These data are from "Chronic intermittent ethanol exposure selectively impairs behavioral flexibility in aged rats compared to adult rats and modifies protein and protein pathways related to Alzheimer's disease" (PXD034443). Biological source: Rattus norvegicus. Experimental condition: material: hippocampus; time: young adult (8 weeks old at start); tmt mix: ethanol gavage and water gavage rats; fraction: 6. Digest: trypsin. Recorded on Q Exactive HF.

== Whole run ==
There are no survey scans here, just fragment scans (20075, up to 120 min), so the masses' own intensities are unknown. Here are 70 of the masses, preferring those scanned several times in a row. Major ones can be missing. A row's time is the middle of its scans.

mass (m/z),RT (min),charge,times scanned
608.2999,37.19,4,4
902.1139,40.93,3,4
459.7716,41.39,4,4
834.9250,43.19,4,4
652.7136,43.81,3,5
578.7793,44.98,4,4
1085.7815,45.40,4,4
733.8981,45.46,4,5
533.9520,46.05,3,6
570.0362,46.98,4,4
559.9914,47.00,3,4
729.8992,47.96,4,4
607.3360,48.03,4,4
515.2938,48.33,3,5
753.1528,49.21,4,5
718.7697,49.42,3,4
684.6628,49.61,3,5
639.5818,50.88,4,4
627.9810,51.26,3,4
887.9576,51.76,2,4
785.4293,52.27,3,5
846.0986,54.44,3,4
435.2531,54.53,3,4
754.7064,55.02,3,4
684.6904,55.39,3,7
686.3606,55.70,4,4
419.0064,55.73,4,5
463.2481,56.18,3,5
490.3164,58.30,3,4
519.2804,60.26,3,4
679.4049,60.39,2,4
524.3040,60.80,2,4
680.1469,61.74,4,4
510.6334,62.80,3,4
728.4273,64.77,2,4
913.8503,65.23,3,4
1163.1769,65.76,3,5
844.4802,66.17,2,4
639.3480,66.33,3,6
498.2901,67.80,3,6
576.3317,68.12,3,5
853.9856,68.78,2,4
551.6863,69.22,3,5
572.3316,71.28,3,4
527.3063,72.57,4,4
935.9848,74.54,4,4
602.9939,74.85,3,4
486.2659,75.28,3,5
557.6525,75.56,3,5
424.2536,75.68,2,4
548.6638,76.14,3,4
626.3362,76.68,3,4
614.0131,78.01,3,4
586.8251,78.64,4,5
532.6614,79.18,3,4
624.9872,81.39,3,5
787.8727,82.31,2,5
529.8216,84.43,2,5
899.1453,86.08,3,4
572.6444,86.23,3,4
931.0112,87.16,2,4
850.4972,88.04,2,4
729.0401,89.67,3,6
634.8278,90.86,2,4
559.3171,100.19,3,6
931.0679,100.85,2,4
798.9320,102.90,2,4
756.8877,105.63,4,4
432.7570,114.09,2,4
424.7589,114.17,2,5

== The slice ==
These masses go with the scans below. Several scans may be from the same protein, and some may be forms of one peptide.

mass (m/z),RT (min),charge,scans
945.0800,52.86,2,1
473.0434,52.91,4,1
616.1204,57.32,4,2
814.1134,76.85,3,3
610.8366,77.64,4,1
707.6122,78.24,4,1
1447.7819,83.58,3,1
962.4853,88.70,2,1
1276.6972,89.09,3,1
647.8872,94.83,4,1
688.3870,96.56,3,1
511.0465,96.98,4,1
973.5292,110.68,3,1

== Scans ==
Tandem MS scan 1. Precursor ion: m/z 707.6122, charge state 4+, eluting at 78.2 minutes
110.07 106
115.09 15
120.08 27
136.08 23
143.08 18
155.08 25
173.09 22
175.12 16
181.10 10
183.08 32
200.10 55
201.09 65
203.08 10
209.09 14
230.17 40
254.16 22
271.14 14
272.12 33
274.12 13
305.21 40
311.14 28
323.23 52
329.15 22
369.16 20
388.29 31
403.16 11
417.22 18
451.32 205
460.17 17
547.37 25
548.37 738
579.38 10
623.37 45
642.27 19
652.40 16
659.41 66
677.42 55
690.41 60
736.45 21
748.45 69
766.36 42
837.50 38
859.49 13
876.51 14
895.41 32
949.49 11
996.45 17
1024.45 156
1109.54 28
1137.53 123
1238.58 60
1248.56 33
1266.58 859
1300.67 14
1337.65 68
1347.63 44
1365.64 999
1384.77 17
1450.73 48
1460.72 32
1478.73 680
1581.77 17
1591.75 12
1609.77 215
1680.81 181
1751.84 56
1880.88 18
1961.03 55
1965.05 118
Peptide candidates:
  RPYPHDEELEVLMAAEAQAEPK[TMTpro] (0.99)
Source protein: Microtubule-associated protein 2 (Map2, P15146)
Annotated peaks:
451.32 y_1
548.37 y_2
677.42 y_3
748.45 y_4
876.51 y_5
254.16 b_2
417.22 b_3
766.36 b_6
895.41 b_7
1024.45 b_8
1137.53 b_9
1266.58 b_10
1365.64 b_11
1478.73 b_12
1609.77 b_13
1680.81 b_14
1751.84 b_15
1880.88 b_16
659.41 y_3-H2O
859.49 y_5-NH3
1248.56 b_10-H2O
1347.63 b_11-H2O
1460.72 b_12-H2O
1591.75 b_13-H2O
996.45 a_8
1109.54 a_9
1238.58 a_10
1337.65 a_11
1450.73 a_12
1581.77 a_13
115.09 int AA-CO
143.08 int AA
173.09 int AE-CO
183.08 int AE-H2O
200.10 int AQ
201.09 int AE
203.08 int MA
271.14 int AQA
272.12 int AAE
274.12 int MAA
311.14 int EAQ-H2O
329.15 int EAQ
403.16 int MAAE
110.07 imm. H
136.08 imm. Y
305.21 tag ion

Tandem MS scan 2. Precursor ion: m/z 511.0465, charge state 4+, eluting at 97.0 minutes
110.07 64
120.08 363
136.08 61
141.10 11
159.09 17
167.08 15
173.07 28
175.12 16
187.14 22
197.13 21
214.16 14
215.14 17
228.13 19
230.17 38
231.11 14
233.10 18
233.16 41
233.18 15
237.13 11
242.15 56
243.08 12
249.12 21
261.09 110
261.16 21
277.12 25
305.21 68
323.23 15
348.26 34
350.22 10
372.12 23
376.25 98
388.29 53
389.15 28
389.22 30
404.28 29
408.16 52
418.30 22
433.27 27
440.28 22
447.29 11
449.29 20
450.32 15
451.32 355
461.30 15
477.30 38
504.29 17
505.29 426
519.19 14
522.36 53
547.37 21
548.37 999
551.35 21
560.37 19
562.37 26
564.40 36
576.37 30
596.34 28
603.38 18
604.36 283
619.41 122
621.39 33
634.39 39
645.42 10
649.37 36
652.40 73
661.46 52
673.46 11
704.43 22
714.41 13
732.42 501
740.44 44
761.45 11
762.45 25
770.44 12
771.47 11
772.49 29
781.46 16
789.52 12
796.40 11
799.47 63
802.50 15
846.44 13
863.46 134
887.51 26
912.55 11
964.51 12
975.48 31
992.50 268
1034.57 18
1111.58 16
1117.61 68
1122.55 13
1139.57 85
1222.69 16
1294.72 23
Peptide candidates:
  [TMTpro]-AEVQMEFIQLPK[TMTpro] (0.99)
Source protein: Microtubule-associated protein 2 (Map2, P15146)
Annotated peaks:
451.32 y_1
548.37 y_2
661.46 y_3
789.52 y_4
376.25 b_1
505.29 b_2
604.36 b_3
732.42 b_4
863.46 b_5
992.50 b_6
1139.57 b_7
772.49 y_4-NH3
714.41 b_4-H2O
846.44 b_5-NH3
975.48 b_6-NH3
1122.55 b_7-NH3
348.26 a_1
477.30 a_2
576.37 a_3
704.43 a_4
964.51 a_6
1111.58 a_7
214.16 int IQ-CO
228.13 int VQ
233.10 int ME-CO
233.16 int FI-CO
242.15 int IQ
243.08 int ME-H2O
249.12 int EF-CO
261.09 int ME
261.16 int FI
277.12 int EF
389.15 int QME
389.22 int FIQ
408.16 int MEF
120.08 imm. F
305.21 tag ion

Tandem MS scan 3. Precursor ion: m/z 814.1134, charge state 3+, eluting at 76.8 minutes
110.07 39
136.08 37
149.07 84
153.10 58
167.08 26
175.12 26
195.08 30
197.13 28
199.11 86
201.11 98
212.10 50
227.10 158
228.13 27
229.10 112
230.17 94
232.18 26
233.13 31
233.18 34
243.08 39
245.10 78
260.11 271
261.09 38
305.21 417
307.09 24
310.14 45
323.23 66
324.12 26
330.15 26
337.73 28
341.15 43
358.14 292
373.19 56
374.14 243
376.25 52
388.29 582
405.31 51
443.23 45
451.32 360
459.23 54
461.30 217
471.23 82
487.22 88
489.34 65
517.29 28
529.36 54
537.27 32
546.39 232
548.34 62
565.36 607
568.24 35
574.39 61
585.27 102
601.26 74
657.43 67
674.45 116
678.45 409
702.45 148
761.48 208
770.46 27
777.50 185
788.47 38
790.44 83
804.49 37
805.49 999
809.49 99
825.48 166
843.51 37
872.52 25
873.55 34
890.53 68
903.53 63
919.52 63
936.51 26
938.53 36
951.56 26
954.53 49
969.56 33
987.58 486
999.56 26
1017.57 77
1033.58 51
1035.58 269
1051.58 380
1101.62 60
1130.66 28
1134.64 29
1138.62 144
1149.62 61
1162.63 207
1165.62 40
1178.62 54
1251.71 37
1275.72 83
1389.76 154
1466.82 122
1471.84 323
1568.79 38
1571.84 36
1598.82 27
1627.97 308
Peptide candidates:
  MQLK[TMTpro]PMEINPEM[Oxidation]LNK[TMTpro] (0.98)
Source protein: Ubiquitin carboxyl-terminal hydrolase isozyme L1 (Uchl1, Q00981)
Annotated peaks:
451.32 y_1
565.36 y_2
678.45 y_3
825.48 y_4
954.53 y_5
1051.58 y_6
1165.62 y_7
260.11 b_2
373.19 b_3
805.49 b_4
1033.58 b_6
1162.63 b_7
1275.72 b_8
1389.76 b_9
548.34 y_2-NH3
761.48 y_4-CH4SO
890.53 y_5-CH4SO
936.51 y_5-H2O
987.58 y_6-CH4SO
1101.62 y_7-CH4SO
1571.84 y_11-CH4SO
243.08 b_2-NH3
788.47 b_4-NH3
1598.82 b_11-NH3
777.50 a_4
1134.64 a_7
341.15 int NPE
358.14 int PME
374.14 int PEM[Oxidation]
471.23 int PMEI
487.22 int PEM[Oxidation]L
585.27 int PMEIN
601.26 int PEM[Oxidation]LN
674.45 int QLK[TMTpro]
790.44 int K[TMTpro]PME
305.21 tag ion

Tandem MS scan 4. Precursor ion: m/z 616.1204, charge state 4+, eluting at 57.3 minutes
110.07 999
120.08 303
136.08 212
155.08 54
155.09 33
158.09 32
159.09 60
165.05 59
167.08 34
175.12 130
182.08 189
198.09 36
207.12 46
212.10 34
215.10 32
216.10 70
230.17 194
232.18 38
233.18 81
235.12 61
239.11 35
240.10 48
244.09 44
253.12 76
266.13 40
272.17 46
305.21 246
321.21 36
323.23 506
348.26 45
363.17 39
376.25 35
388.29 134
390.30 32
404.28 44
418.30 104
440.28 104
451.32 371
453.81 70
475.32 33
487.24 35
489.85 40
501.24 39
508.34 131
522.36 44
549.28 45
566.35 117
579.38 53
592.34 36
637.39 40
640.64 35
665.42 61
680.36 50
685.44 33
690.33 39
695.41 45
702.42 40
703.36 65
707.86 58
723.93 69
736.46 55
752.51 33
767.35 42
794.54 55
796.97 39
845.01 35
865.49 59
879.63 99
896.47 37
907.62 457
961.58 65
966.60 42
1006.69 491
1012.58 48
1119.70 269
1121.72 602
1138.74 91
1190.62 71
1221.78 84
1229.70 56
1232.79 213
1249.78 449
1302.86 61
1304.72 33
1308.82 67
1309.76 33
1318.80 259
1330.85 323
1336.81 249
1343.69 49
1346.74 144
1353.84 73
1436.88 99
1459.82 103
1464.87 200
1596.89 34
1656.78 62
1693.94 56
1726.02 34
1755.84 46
Peptide candidates:
  [TMTpro]-VAK[TMTpro]PDLVHQEAVDK[TMTpro] (0.99)
Source protein: Microtubule-associated protein 2 (Map2, P15146)
Annotated peaks:
451.32 y_1
566.35 y_2
665.42 y_3
736.46 y_4
865.49 y_5
404.28 b_1
475.32 b_2
907.62 b_3
1119.70 b_5
1232.79 b_6
1726.02 b_10
879.63 a_3
110.07 imm. H
305.21 tag ion

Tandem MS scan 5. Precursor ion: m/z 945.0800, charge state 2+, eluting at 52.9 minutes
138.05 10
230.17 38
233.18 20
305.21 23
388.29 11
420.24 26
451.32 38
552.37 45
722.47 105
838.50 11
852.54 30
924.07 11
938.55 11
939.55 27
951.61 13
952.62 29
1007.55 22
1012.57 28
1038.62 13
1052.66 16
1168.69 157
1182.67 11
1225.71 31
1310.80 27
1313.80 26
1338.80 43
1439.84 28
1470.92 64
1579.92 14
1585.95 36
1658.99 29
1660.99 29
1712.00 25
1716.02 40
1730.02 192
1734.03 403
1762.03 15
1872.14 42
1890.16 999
Peptide candidates:
  [TMTpro]-DK[TMTpro]VTDGITK[TMTpro] (0.90)
Source protein: Microtubule-associated protein 2 (Map2, P15146)
Annotated peaks:
451.32 y_1
552.37 y_2
722.47 y_4
938.55 y_6
420.24 b_1
852.54 b_2
951.61 b_3
1052.66 b_4
305.21 tag ion

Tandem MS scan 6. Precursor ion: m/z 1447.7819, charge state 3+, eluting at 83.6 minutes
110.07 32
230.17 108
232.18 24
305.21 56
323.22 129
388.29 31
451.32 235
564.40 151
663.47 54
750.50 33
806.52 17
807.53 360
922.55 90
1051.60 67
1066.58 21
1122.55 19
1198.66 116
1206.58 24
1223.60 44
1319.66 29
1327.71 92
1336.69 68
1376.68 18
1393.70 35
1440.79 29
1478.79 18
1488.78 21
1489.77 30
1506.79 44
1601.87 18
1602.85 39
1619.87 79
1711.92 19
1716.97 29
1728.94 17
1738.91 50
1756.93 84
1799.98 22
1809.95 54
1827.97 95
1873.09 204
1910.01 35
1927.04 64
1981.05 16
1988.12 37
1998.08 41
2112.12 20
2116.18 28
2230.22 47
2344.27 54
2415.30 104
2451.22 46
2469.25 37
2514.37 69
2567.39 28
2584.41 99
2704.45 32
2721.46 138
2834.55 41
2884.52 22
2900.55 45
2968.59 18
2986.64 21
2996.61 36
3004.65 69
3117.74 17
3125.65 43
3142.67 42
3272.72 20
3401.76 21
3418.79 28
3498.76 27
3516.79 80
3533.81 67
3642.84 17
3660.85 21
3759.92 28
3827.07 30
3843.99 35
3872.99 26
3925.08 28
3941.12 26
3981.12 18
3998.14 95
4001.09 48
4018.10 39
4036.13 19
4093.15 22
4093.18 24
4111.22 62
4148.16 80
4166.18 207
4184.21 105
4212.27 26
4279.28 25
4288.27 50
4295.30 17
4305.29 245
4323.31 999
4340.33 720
Peptide candidates:
  [TMTpro]-QTIGNSC[Carbamidomethyl]GTIGLIHAVANNQDK[TMTpro]LEFEDGSVLK[TMTpro] (0.99)
Source protein: Ubiquitin carboxyl-terminal hydrolase isozyme L1 (Uchl1, Q00981)
Annotated peaks:
451.32 y_1
564.40 y_2
663.47 y_3
750.50 y_4
807.53 y_5
922.55 y_6
1051.60 y_7
1198.66 y_8
1327.71 y_9
1440.79 y_10
1873.09 y_11
1988.12 y_12
2116.18 y_13
2230.22 y_14
2344.27 y_15
2415.30 y_16
2514.37 y_17
1122.55 b_8
1223.60 b_9
1336.69 b_10
1393.70 b_11
1506.79 b_12
1619.87 b_13
1756.93 b_14
1827.97 b_15
1927.04 b_16
1998.08 b_17
2112.12 b_18
2469.25 b_21
2567.39 y_18-H2O
2704.45 y_19-H2O
1206.58 b_9-NH3
1319.66 b_10-NH3
1376.68 b_11-NH3
1488.78 b_12-H2O
1489.77 b_12-NH3
1601.87 b_13-H2O
1602.85 b_13-NH3
1738.91 b_14-H2O
1809.95 b_15-H2O
1910.01 b_16-NH3
1981.05 b_17-NH3
2451.22 b_21-H2O
2884.52 b_22-NH3
2996.61 b_23-H2O
3125.65 b_24-H2O
3272.72 b_25-H2O
3401.76 b_26-H2O
3516.79 b_27-H2O
3660.85 b_29-H2O
3759.92 b_30-H2O
3872.99 b_31-H2O
1478.79 a_12
1728.94 a_14
1799.98 a_15
110.07 imm. H
305.21 tag ion

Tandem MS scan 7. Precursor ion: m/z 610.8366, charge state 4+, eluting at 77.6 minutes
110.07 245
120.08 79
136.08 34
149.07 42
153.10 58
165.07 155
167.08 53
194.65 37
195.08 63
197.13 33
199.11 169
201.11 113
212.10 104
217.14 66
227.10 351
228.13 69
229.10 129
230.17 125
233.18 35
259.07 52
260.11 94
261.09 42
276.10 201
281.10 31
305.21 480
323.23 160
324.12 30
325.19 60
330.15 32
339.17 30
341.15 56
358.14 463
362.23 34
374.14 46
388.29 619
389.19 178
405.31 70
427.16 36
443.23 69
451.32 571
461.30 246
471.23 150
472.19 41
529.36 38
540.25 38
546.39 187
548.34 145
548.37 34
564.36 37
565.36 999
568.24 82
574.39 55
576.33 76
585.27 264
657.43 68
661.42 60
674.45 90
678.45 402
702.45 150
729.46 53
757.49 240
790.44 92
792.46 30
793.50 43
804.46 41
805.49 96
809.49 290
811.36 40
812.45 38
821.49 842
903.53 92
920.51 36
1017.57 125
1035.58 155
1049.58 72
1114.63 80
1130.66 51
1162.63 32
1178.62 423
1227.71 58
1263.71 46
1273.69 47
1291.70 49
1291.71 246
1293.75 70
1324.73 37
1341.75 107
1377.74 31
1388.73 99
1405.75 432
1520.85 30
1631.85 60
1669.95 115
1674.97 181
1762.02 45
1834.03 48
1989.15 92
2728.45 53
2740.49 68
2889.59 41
Same neutral mass as scan 3, at another charge. A modification may sit on another residue here, which would move the fragments between the two sites. Recurring here: that scan's y_1, y_2 and y_3.
Peptide candidates:
  M[Oxidation]QLK[TMTpro]PMEINPEMLNK[TMTpro] (0.99)
Source protein: Ubiquitin carboxyl-terminal hydrolase isozyme L1 (Uchl1, Q00981)
Annotated peaks:
451.32 y_1
565.36 y_2
678.45 y_3
809.49 y_4
1035.58 y_6
276.10 b_2
389.19 b_3
821.49 b_4
1049.58 b_6
1178.62 b_7
1291.71 b_8
1405.75 b_9
1631.85 b_11
548.34 y_2-NH3
661.42 y_3-NH3
792.46 y_4-NH3
1017.57 y_6-H2O
212.10 b_2-CH4SO
259.07 b_2-NH3
325.19 b_3-CH4SO
757.49 b_4-CH4SO
804.46 b_4-NH3
1114.63 b_7-CH4SO
1227.71 b_8-CH4SO
1273.69 b_8-H2O
1341.75 b_9-CH4SO
1388.73 b_9-NH3
793.50 a_4
1263.71 a_8
199.11 int PE-CO
201.11 int PM-CO
227.10 int PE
228.13 int IN
229.10 int PM
261.09 int ME
341.15 int NPE
358.14 int PME
471.23 int PMEI
472.19 int NPEM
546.39 int LK[TMTpro]
585.27 int PMEIN
674.45 int QLK[TMTpro]
790.44 int K[TMTpro]PME
305.21 tag ion

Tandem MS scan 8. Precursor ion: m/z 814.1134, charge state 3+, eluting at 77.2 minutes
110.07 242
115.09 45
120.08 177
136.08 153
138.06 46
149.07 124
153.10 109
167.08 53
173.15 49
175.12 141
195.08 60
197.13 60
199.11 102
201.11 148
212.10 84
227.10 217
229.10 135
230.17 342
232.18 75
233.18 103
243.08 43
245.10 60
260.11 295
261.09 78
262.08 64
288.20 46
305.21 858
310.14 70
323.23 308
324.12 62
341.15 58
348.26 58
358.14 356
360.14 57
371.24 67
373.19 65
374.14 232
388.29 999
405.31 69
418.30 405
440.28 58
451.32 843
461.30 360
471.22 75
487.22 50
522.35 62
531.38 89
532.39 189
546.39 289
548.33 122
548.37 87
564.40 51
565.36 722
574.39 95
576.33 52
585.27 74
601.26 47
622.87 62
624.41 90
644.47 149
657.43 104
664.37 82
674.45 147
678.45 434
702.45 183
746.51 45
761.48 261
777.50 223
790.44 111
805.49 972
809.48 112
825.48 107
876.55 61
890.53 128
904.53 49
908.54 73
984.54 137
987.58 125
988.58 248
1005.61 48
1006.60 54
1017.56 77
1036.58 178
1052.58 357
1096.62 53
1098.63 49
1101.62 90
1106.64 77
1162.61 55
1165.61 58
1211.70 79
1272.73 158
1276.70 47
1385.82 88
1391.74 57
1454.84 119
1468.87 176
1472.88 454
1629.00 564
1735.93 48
Same precursor as scan 3 and at about the same time. The peaks in common include scan 3's b_3, b_4, b_7, y_1, y_2, y_3, y_4 and y_7.
Peptide candidates:
  MQLK[TMTpro]PMEINPEM[Oxidation]LNK[TMTpro] (0.85)
  MQLK[TMTpro]PM[Oxidation]EINPEMLNK[TMTpro] (0.10)
These differ only in where the modification sits.
Source protein: Ubiquitin carboxyl-terminal hydrolase isozyme L1 (Uchl1, Q00981)
Annotated peaks, assuming the first:
451.32 y_1
565.36 y_2
678.45 y_3
825.48 y_4
1165.61 y_7
260.11 b_2
373.19 b_3
805.49 b_4
1162.61 b_7
548.33 y_2-NH3
761.48 y_4-CH4SO
890.53 y_5-CH4SO
987.58 y_6-CH4SO
1101.62 y_7-CH4SO
243.08 b_2-NH3
777.50 a_4
341.15 int NPE
358.14 int PME
374.14 int PEM[Oxidation]
471.22 int PMEI
487.22 int PEM[Oxidation]L
585.27 int PMEIN
601.26 int PEM[Oxidation]LN
674.45 int QLK[TMTpro]
790.44 int K[TMTpro]PME
305.21 tag ion

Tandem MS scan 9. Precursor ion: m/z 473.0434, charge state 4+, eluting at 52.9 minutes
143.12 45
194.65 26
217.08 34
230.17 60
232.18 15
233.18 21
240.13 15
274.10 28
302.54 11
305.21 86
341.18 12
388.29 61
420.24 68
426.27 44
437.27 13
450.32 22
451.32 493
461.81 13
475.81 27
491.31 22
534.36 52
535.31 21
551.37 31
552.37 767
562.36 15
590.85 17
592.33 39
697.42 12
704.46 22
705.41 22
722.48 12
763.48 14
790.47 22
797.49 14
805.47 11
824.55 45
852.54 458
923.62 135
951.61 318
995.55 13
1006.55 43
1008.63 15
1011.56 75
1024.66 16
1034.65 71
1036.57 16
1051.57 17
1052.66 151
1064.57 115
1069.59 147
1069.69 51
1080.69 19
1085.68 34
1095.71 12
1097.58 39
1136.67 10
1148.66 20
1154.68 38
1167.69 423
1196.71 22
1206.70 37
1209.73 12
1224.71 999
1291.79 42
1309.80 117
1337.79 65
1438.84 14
Same neutral mass as scan 5, at another charge and at about the same time. The peaks in common include that scan's b_1, b_2, b_3, b_4, y_1, y_2 and y_4.
Peptide candidates:
  [TMTpro]-DK[TMTpro]VTDGITK[TMTpro] (0.99)
Source protein: Microtubule-associated protein 2 (Map2, P15146)
Annotated peaks:
451.32 y_1
552.37 y_2
722.48 y_4
420.24 b_1
852.54 b_2
951.61 b_3
1052.66 b_4
1167.69 b_5
1224.71 b_6
1337.79 b_7
1438.84 b_8
534.36 y_2-H2O
704.46 y_4-H2O
1034.65 b_4-H2O
1206.70 b_6-H2O
824.55 a_2
923.62 a_3
1024.66 a_4
1196.71 a_6
1309.80 a_7
217.08 int TD
274.10 int TDG
305.21 tag ion

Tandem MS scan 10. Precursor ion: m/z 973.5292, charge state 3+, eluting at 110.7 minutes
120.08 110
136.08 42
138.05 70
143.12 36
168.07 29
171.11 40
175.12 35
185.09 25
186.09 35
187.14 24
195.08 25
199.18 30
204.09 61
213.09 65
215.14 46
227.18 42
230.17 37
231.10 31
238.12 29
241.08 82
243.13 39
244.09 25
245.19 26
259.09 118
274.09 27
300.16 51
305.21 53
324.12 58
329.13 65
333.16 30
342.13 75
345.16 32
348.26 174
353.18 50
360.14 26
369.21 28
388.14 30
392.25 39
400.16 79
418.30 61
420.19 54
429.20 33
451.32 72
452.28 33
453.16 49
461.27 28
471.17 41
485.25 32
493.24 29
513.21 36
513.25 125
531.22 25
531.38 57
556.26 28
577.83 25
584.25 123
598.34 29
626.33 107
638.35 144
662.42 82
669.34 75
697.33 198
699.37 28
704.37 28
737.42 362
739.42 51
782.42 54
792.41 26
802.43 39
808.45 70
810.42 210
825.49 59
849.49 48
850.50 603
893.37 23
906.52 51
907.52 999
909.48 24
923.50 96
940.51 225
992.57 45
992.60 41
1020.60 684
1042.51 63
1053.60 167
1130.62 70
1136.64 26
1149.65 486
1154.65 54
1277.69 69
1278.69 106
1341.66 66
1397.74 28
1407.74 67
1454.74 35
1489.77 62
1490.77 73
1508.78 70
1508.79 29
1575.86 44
Peptide candidates:
  [TMTpro]-FADVLGLEEETLGSVPSPAC[Carbamidomethyl]ALLLL (0.90)
Source protein: Ubiquitin carboxyl-terminal hydrolase isozyme L1 (Uchl1, Q00981)
Annotated peaks:
245.19 y_2
452.28 b_1
638.35 b_3
737.42 b_4
850.50 b_5
907.52 b_6
1020.60 b_7
1149.65 b_8
1278.69 b_9
1407.74 b_10
1508.78 b_11
227.18 y_2-H2O
1490.77 b_11-H2O
143.12 int LG-CO
171.11 int LG
185.09 int PS
187.14 int TL-CO
213.09 int ET-H2O
215.14 int TL
231.10 int ET
241.08 int EE-H2O
243.13 int LE
259.09 int EE
300.16 int GLE
329.13 int PAC[Carbamidomethyl]
342.13 int EET-H2O
345.16 int C[Carbamidomethyl]AL
353.18 int PSPA
360.14 int EET
388.14 int EEE
400.16 int PAC[Carbamidomethyl]A
429.20 int GLEE
513.21 int PSPAC[Carbamidomethyl]
513.25 int PAC[Carbamidomethyl]AL
584.25 int PSPAC[Carbamidomethyl]A
626.33 int PAC[Carbamidomethyl]ALL
120.08 imm. F
305.21 tag ion

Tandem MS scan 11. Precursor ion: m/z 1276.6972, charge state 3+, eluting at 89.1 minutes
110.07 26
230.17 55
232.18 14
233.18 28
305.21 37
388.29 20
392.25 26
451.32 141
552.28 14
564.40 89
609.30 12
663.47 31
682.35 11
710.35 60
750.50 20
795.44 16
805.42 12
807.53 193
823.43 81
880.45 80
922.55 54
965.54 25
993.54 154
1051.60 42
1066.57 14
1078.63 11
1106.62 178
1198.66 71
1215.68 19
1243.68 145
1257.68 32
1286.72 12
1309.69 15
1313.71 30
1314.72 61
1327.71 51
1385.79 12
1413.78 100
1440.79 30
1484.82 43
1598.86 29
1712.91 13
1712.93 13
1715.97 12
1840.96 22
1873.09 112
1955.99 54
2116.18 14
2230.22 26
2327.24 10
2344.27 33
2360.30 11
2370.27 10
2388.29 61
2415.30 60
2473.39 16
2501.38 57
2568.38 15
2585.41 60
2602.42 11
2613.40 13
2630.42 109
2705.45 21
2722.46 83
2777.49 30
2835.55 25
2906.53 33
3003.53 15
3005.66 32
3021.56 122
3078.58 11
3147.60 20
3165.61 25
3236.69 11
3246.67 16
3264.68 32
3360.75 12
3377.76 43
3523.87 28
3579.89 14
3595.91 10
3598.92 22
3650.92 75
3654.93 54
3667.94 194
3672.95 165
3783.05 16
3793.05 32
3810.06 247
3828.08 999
Against scan 6, this peptide measures about 513.25 Da lighter. The peaks in common include scan 6's y_8, y_9, y_10, y_11, y_13, y_14, y_15 and y_16. Moved by the same mass: that scan's b_8 to 609.30 (b_3 here), b_9 to 710.35 (b_4 here), b_10 to 823.43 (b_5 here), b_11 to 880.45 (b_6 here), b_12 to 993.54 (b_7 here).
Peptide candidates:
  [TMTpro]-SC[Carbamidomethyl]GTIGLIHAVANNQDK[TMTpro]LEFEDGSVLK[TMTpro] (0.99)
Source protein: Ubiquitin carboxyl-terminal hydrolase isozyme L1 (Uchl1, Q00981)
Annotated peaks:
451.32 y_1
564.40 y_2
663.47 y_3
750.50 y_4
807.53 y_5
922.55 y_6
1051.60 y_7
1198.66 y_8
1327.71 y_9
1440.79 y_10
1873.09 y_11
2116.18 y_13
2230.22 y_14
2344.27 y_15
2415.30 y_16
1257.68 y_17++
2585.41 y_18
2722.46 y_19
2835.55 y_20
3005.66 y_22
392.25 b_1
552.28 b_2
609.30 b_3
710.35 b_4
823.43 b_5
880.45 b_6
993.54 b_7
1106.62 b_8
1243.68 b_9
1314.72 b_10
1413.78 b_11
1484.82 b_12
1598.86 b_13
1712.91 b_14
1840.96 b_15
1955.99 b_16
2388.29 b_17
2501.38 b_18
2630.42 b_19
2777.49 b_20
2906.53 b_21
3021.56 b_22
3078.58 b_23
3165.61 b_24
3264.68 b_25
3377.76 b_26
1309.69 y_9-H2O
2327.24 y_15-NH3
2568.38 y_18-NH3
2705.45 y_19-NH3
805.42 b_5-H2O
2370.27 b_17-H2O
2613.40 b_19-NH3
3003.53 b_22-H2O
3147.60 b_24-H2O
3246.67 b_25-H2O
3360.75 b_26-NH3
682.35 a_4
795.44 a_5
965.54 a_7
1078.63 a_8
1215.68 a_9
1286.72 a_10
1385.79 a_11
2360.30 a_17
2473.39 a_18
2602.42 a_19
3236.69 a_25
3828.08 precursor
110.07 imm. H
305.21 tag ion

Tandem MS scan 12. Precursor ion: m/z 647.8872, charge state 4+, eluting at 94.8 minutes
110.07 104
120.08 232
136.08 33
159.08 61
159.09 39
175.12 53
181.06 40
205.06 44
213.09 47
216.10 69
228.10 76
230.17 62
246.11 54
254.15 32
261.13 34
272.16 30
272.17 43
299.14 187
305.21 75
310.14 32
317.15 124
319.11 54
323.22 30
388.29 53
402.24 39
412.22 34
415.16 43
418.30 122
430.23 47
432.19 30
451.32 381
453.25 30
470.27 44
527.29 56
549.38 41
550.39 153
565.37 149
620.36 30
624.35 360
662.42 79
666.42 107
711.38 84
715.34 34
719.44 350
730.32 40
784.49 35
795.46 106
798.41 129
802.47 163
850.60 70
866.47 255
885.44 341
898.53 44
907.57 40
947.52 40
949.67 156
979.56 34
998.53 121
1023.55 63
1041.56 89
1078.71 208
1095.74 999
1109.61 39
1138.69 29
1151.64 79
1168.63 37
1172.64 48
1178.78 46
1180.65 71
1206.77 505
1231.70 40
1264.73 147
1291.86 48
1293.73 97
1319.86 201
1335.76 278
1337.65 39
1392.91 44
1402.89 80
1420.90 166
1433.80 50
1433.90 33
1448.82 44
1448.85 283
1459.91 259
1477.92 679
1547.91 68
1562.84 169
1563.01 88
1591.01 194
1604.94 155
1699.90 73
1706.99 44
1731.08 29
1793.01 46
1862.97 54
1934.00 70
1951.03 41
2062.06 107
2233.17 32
Peptide candidates:
  [TMTpro]-K[TMTpro]LVEQLTGLISSSPGPPTR (0.98)
Source protein: HEAT repeat containing 5B (Heatr5b, A0ABK0LGW6)
Annotated peaks:
175.12 y_1
470.27 y_4
527.29 y_5
624.35 y_6
711.38 y_7
798.41 y_8
885.44 y_9
998.53 y_10
1168.63 y_12
850.60 b_2
949.67 b_3
1078.71 b_4
1206.77 b_5
1319.86 b_6
1420.90 b_7
1477.92 b_8
1591.01 b_9
453.25 y_4-NH3
1402.89 b_7-H2O
1459.91 b_8-H2O
1178.78 a_5
1291.86 a_6
1392.91 a_7
1563.01 a_9
272.16 int LTG
305.21 tag ion

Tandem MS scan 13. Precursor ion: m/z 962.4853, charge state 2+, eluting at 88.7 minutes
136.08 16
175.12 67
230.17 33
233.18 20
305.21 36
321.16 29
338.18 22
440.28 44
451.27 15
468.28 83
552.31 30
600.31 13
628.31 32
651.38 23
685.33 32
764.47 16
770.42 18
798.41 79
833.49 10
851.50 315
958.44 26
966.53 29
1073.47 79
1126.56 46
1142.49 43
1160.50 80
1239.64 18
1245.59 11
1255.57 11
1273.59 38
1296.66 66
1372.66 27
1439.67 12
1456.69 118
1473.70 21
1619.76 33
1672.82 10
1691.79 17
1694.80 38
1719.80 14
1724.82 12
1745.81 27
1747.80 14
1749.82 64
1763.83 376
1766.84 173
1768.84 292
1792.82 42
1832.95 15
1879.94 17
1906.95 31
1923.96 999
Peptide candidates:
  [TMTpro]-YC[Carbamidomethyl]GLC[Carbamidomethyl]DSIVTIYR (0.99)
Source protein: Mitochondrial carrier 2 (Mtch2, A0A8I6AK45)
Annotated peaks:
175.12 y_1
338.18 y_2
451.27 y_3
552.31 y_4
651.38 y_5
764.47 y_6
851.50 y_7
966.53 y_8
1126.56 y_9
1239.64 y_10
1296.66 y_11
1456.69 y_12
468.28 b_1
628.31 b_2
685.33 b_3
798.41 b_4
958.44 b_5
1073.47 b_6
1160.50 b_7
1273.59 b_8
1372.66 b_9
1473.70 b_10
321.16 y_2-NH3
833.49 y_7-H2O
1439.67 y_12-NH3
1142.49 b_7-H2O
1255.57 b_8-H2O
440.28 a_1
600.31 a_2
770.42 a_4
1245.59 a_8
1923.96 precursor
136.08 imm. Y
305.21 tag ion

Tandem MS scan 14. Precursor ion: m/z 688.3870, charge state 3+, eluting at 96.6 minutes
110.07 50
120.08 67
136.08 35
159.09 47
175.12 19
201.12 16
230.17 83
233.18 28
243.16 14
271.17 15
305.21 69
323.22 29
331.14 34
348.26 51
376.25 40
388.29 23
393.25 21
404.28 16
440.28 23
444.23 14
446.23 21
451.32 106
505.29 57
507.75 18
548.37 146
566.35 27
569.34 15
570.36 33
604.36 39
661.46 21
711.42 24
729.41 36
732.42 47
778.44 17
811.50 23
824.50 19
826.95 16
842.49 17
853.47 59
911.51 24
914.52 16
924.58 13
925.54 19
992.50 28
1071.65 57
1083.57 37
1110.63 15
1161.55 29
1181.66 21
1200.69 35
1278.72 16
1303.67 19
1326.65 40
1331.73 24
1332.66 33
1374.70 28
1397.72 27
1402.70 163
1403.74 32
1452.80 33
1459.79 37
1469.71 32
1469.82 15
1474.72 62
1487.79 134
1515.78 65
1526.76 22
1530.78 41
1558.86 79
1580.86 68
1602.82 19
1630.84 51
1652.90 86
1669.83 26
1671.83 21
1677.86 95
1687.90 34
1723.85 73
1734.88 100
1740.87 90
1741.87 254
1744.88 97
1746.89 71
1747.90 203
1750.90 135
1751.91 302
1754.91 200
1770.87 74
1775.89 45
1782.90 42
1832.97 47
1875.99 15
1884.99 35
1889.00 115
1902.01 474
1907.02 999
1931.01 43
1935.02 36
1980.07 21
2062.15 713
Peptide candidates: unidentified

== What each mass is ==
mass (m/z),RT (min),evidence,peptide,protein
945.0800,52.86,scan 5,[TMTpro]-DK[TMTpro]VTDGITK[TMTpro],Map2
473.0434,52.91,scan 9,[TMTpro]-DK[TMTpro]VTDGITK[TMTpro],Map2
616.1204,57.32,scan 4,[TMTpro]-VAK[TMTpro]PDLVHQEAVDK[TMTpro],Map2
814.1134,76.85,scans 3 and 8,MQLK[TMTpro]PMEINPEM[Oxidation]LNK[TMTpro],Uchl1
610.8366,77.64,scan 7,M[Oxidation]QLK[TMTpro]PMEINPEMLNK[TMTpro],Uchl1
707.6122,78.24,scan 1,RPYPHDEELEVLMAAEAQAEPK[TMTpro],Map2
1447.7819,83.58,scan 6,[TMTpro]-QTIGNSC[Carbamidomethyl]GTIGLIHAVANNQDK[TMTpro]LEFEDGSVLK[TMTpro],Uchl1
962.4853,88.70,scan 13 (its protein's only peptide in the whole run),[TMTpro]-YC[Carbamidomethyl]GLC[Carbamidomethyl]DSIVTIYR,Mtch2 (rests on one peptide)
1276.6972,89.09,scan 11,[TMTpro]-SC[Carbamidomethyl]GTIGLIHAVANNQDK[TMTpro]LEFEDGSVLK[TMTpro],Uchl1
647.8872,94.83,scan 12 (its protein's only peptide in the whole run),[TMTpro]-K[TMTpro]LVEQLTGLISSSPGPPTR,Heatr5b (rests on one peptide)
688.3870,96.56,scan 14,no label,-
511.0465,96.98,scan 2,[TMTpro]-AEVQMEFIQLPK[TMTpro],Map2
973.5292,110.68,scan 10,[TMTpro]-FADVLGLEEETLGSVPSPAC[Carbamidomethyl]ALLLL,Uchl1

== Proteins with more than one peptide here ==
- Scans 1, 2, 4, 5 and 9: 4 peptides of Microtubule-associated protein 2 (Map2, P15146). These scans cover residues 1121-1134, 1197-1208, 1329-1350 and 1532-1540 of its 1861 residues.
- Scans 3, 6, 7, 8, 10 and 11: 4 peptides of Ubiquitin carboxyl-terminal hydrolase isozyme L1 (Uchl1, Q00981). These scans cover residues 1-15, 28-52 and 84-115 of its 223 residues.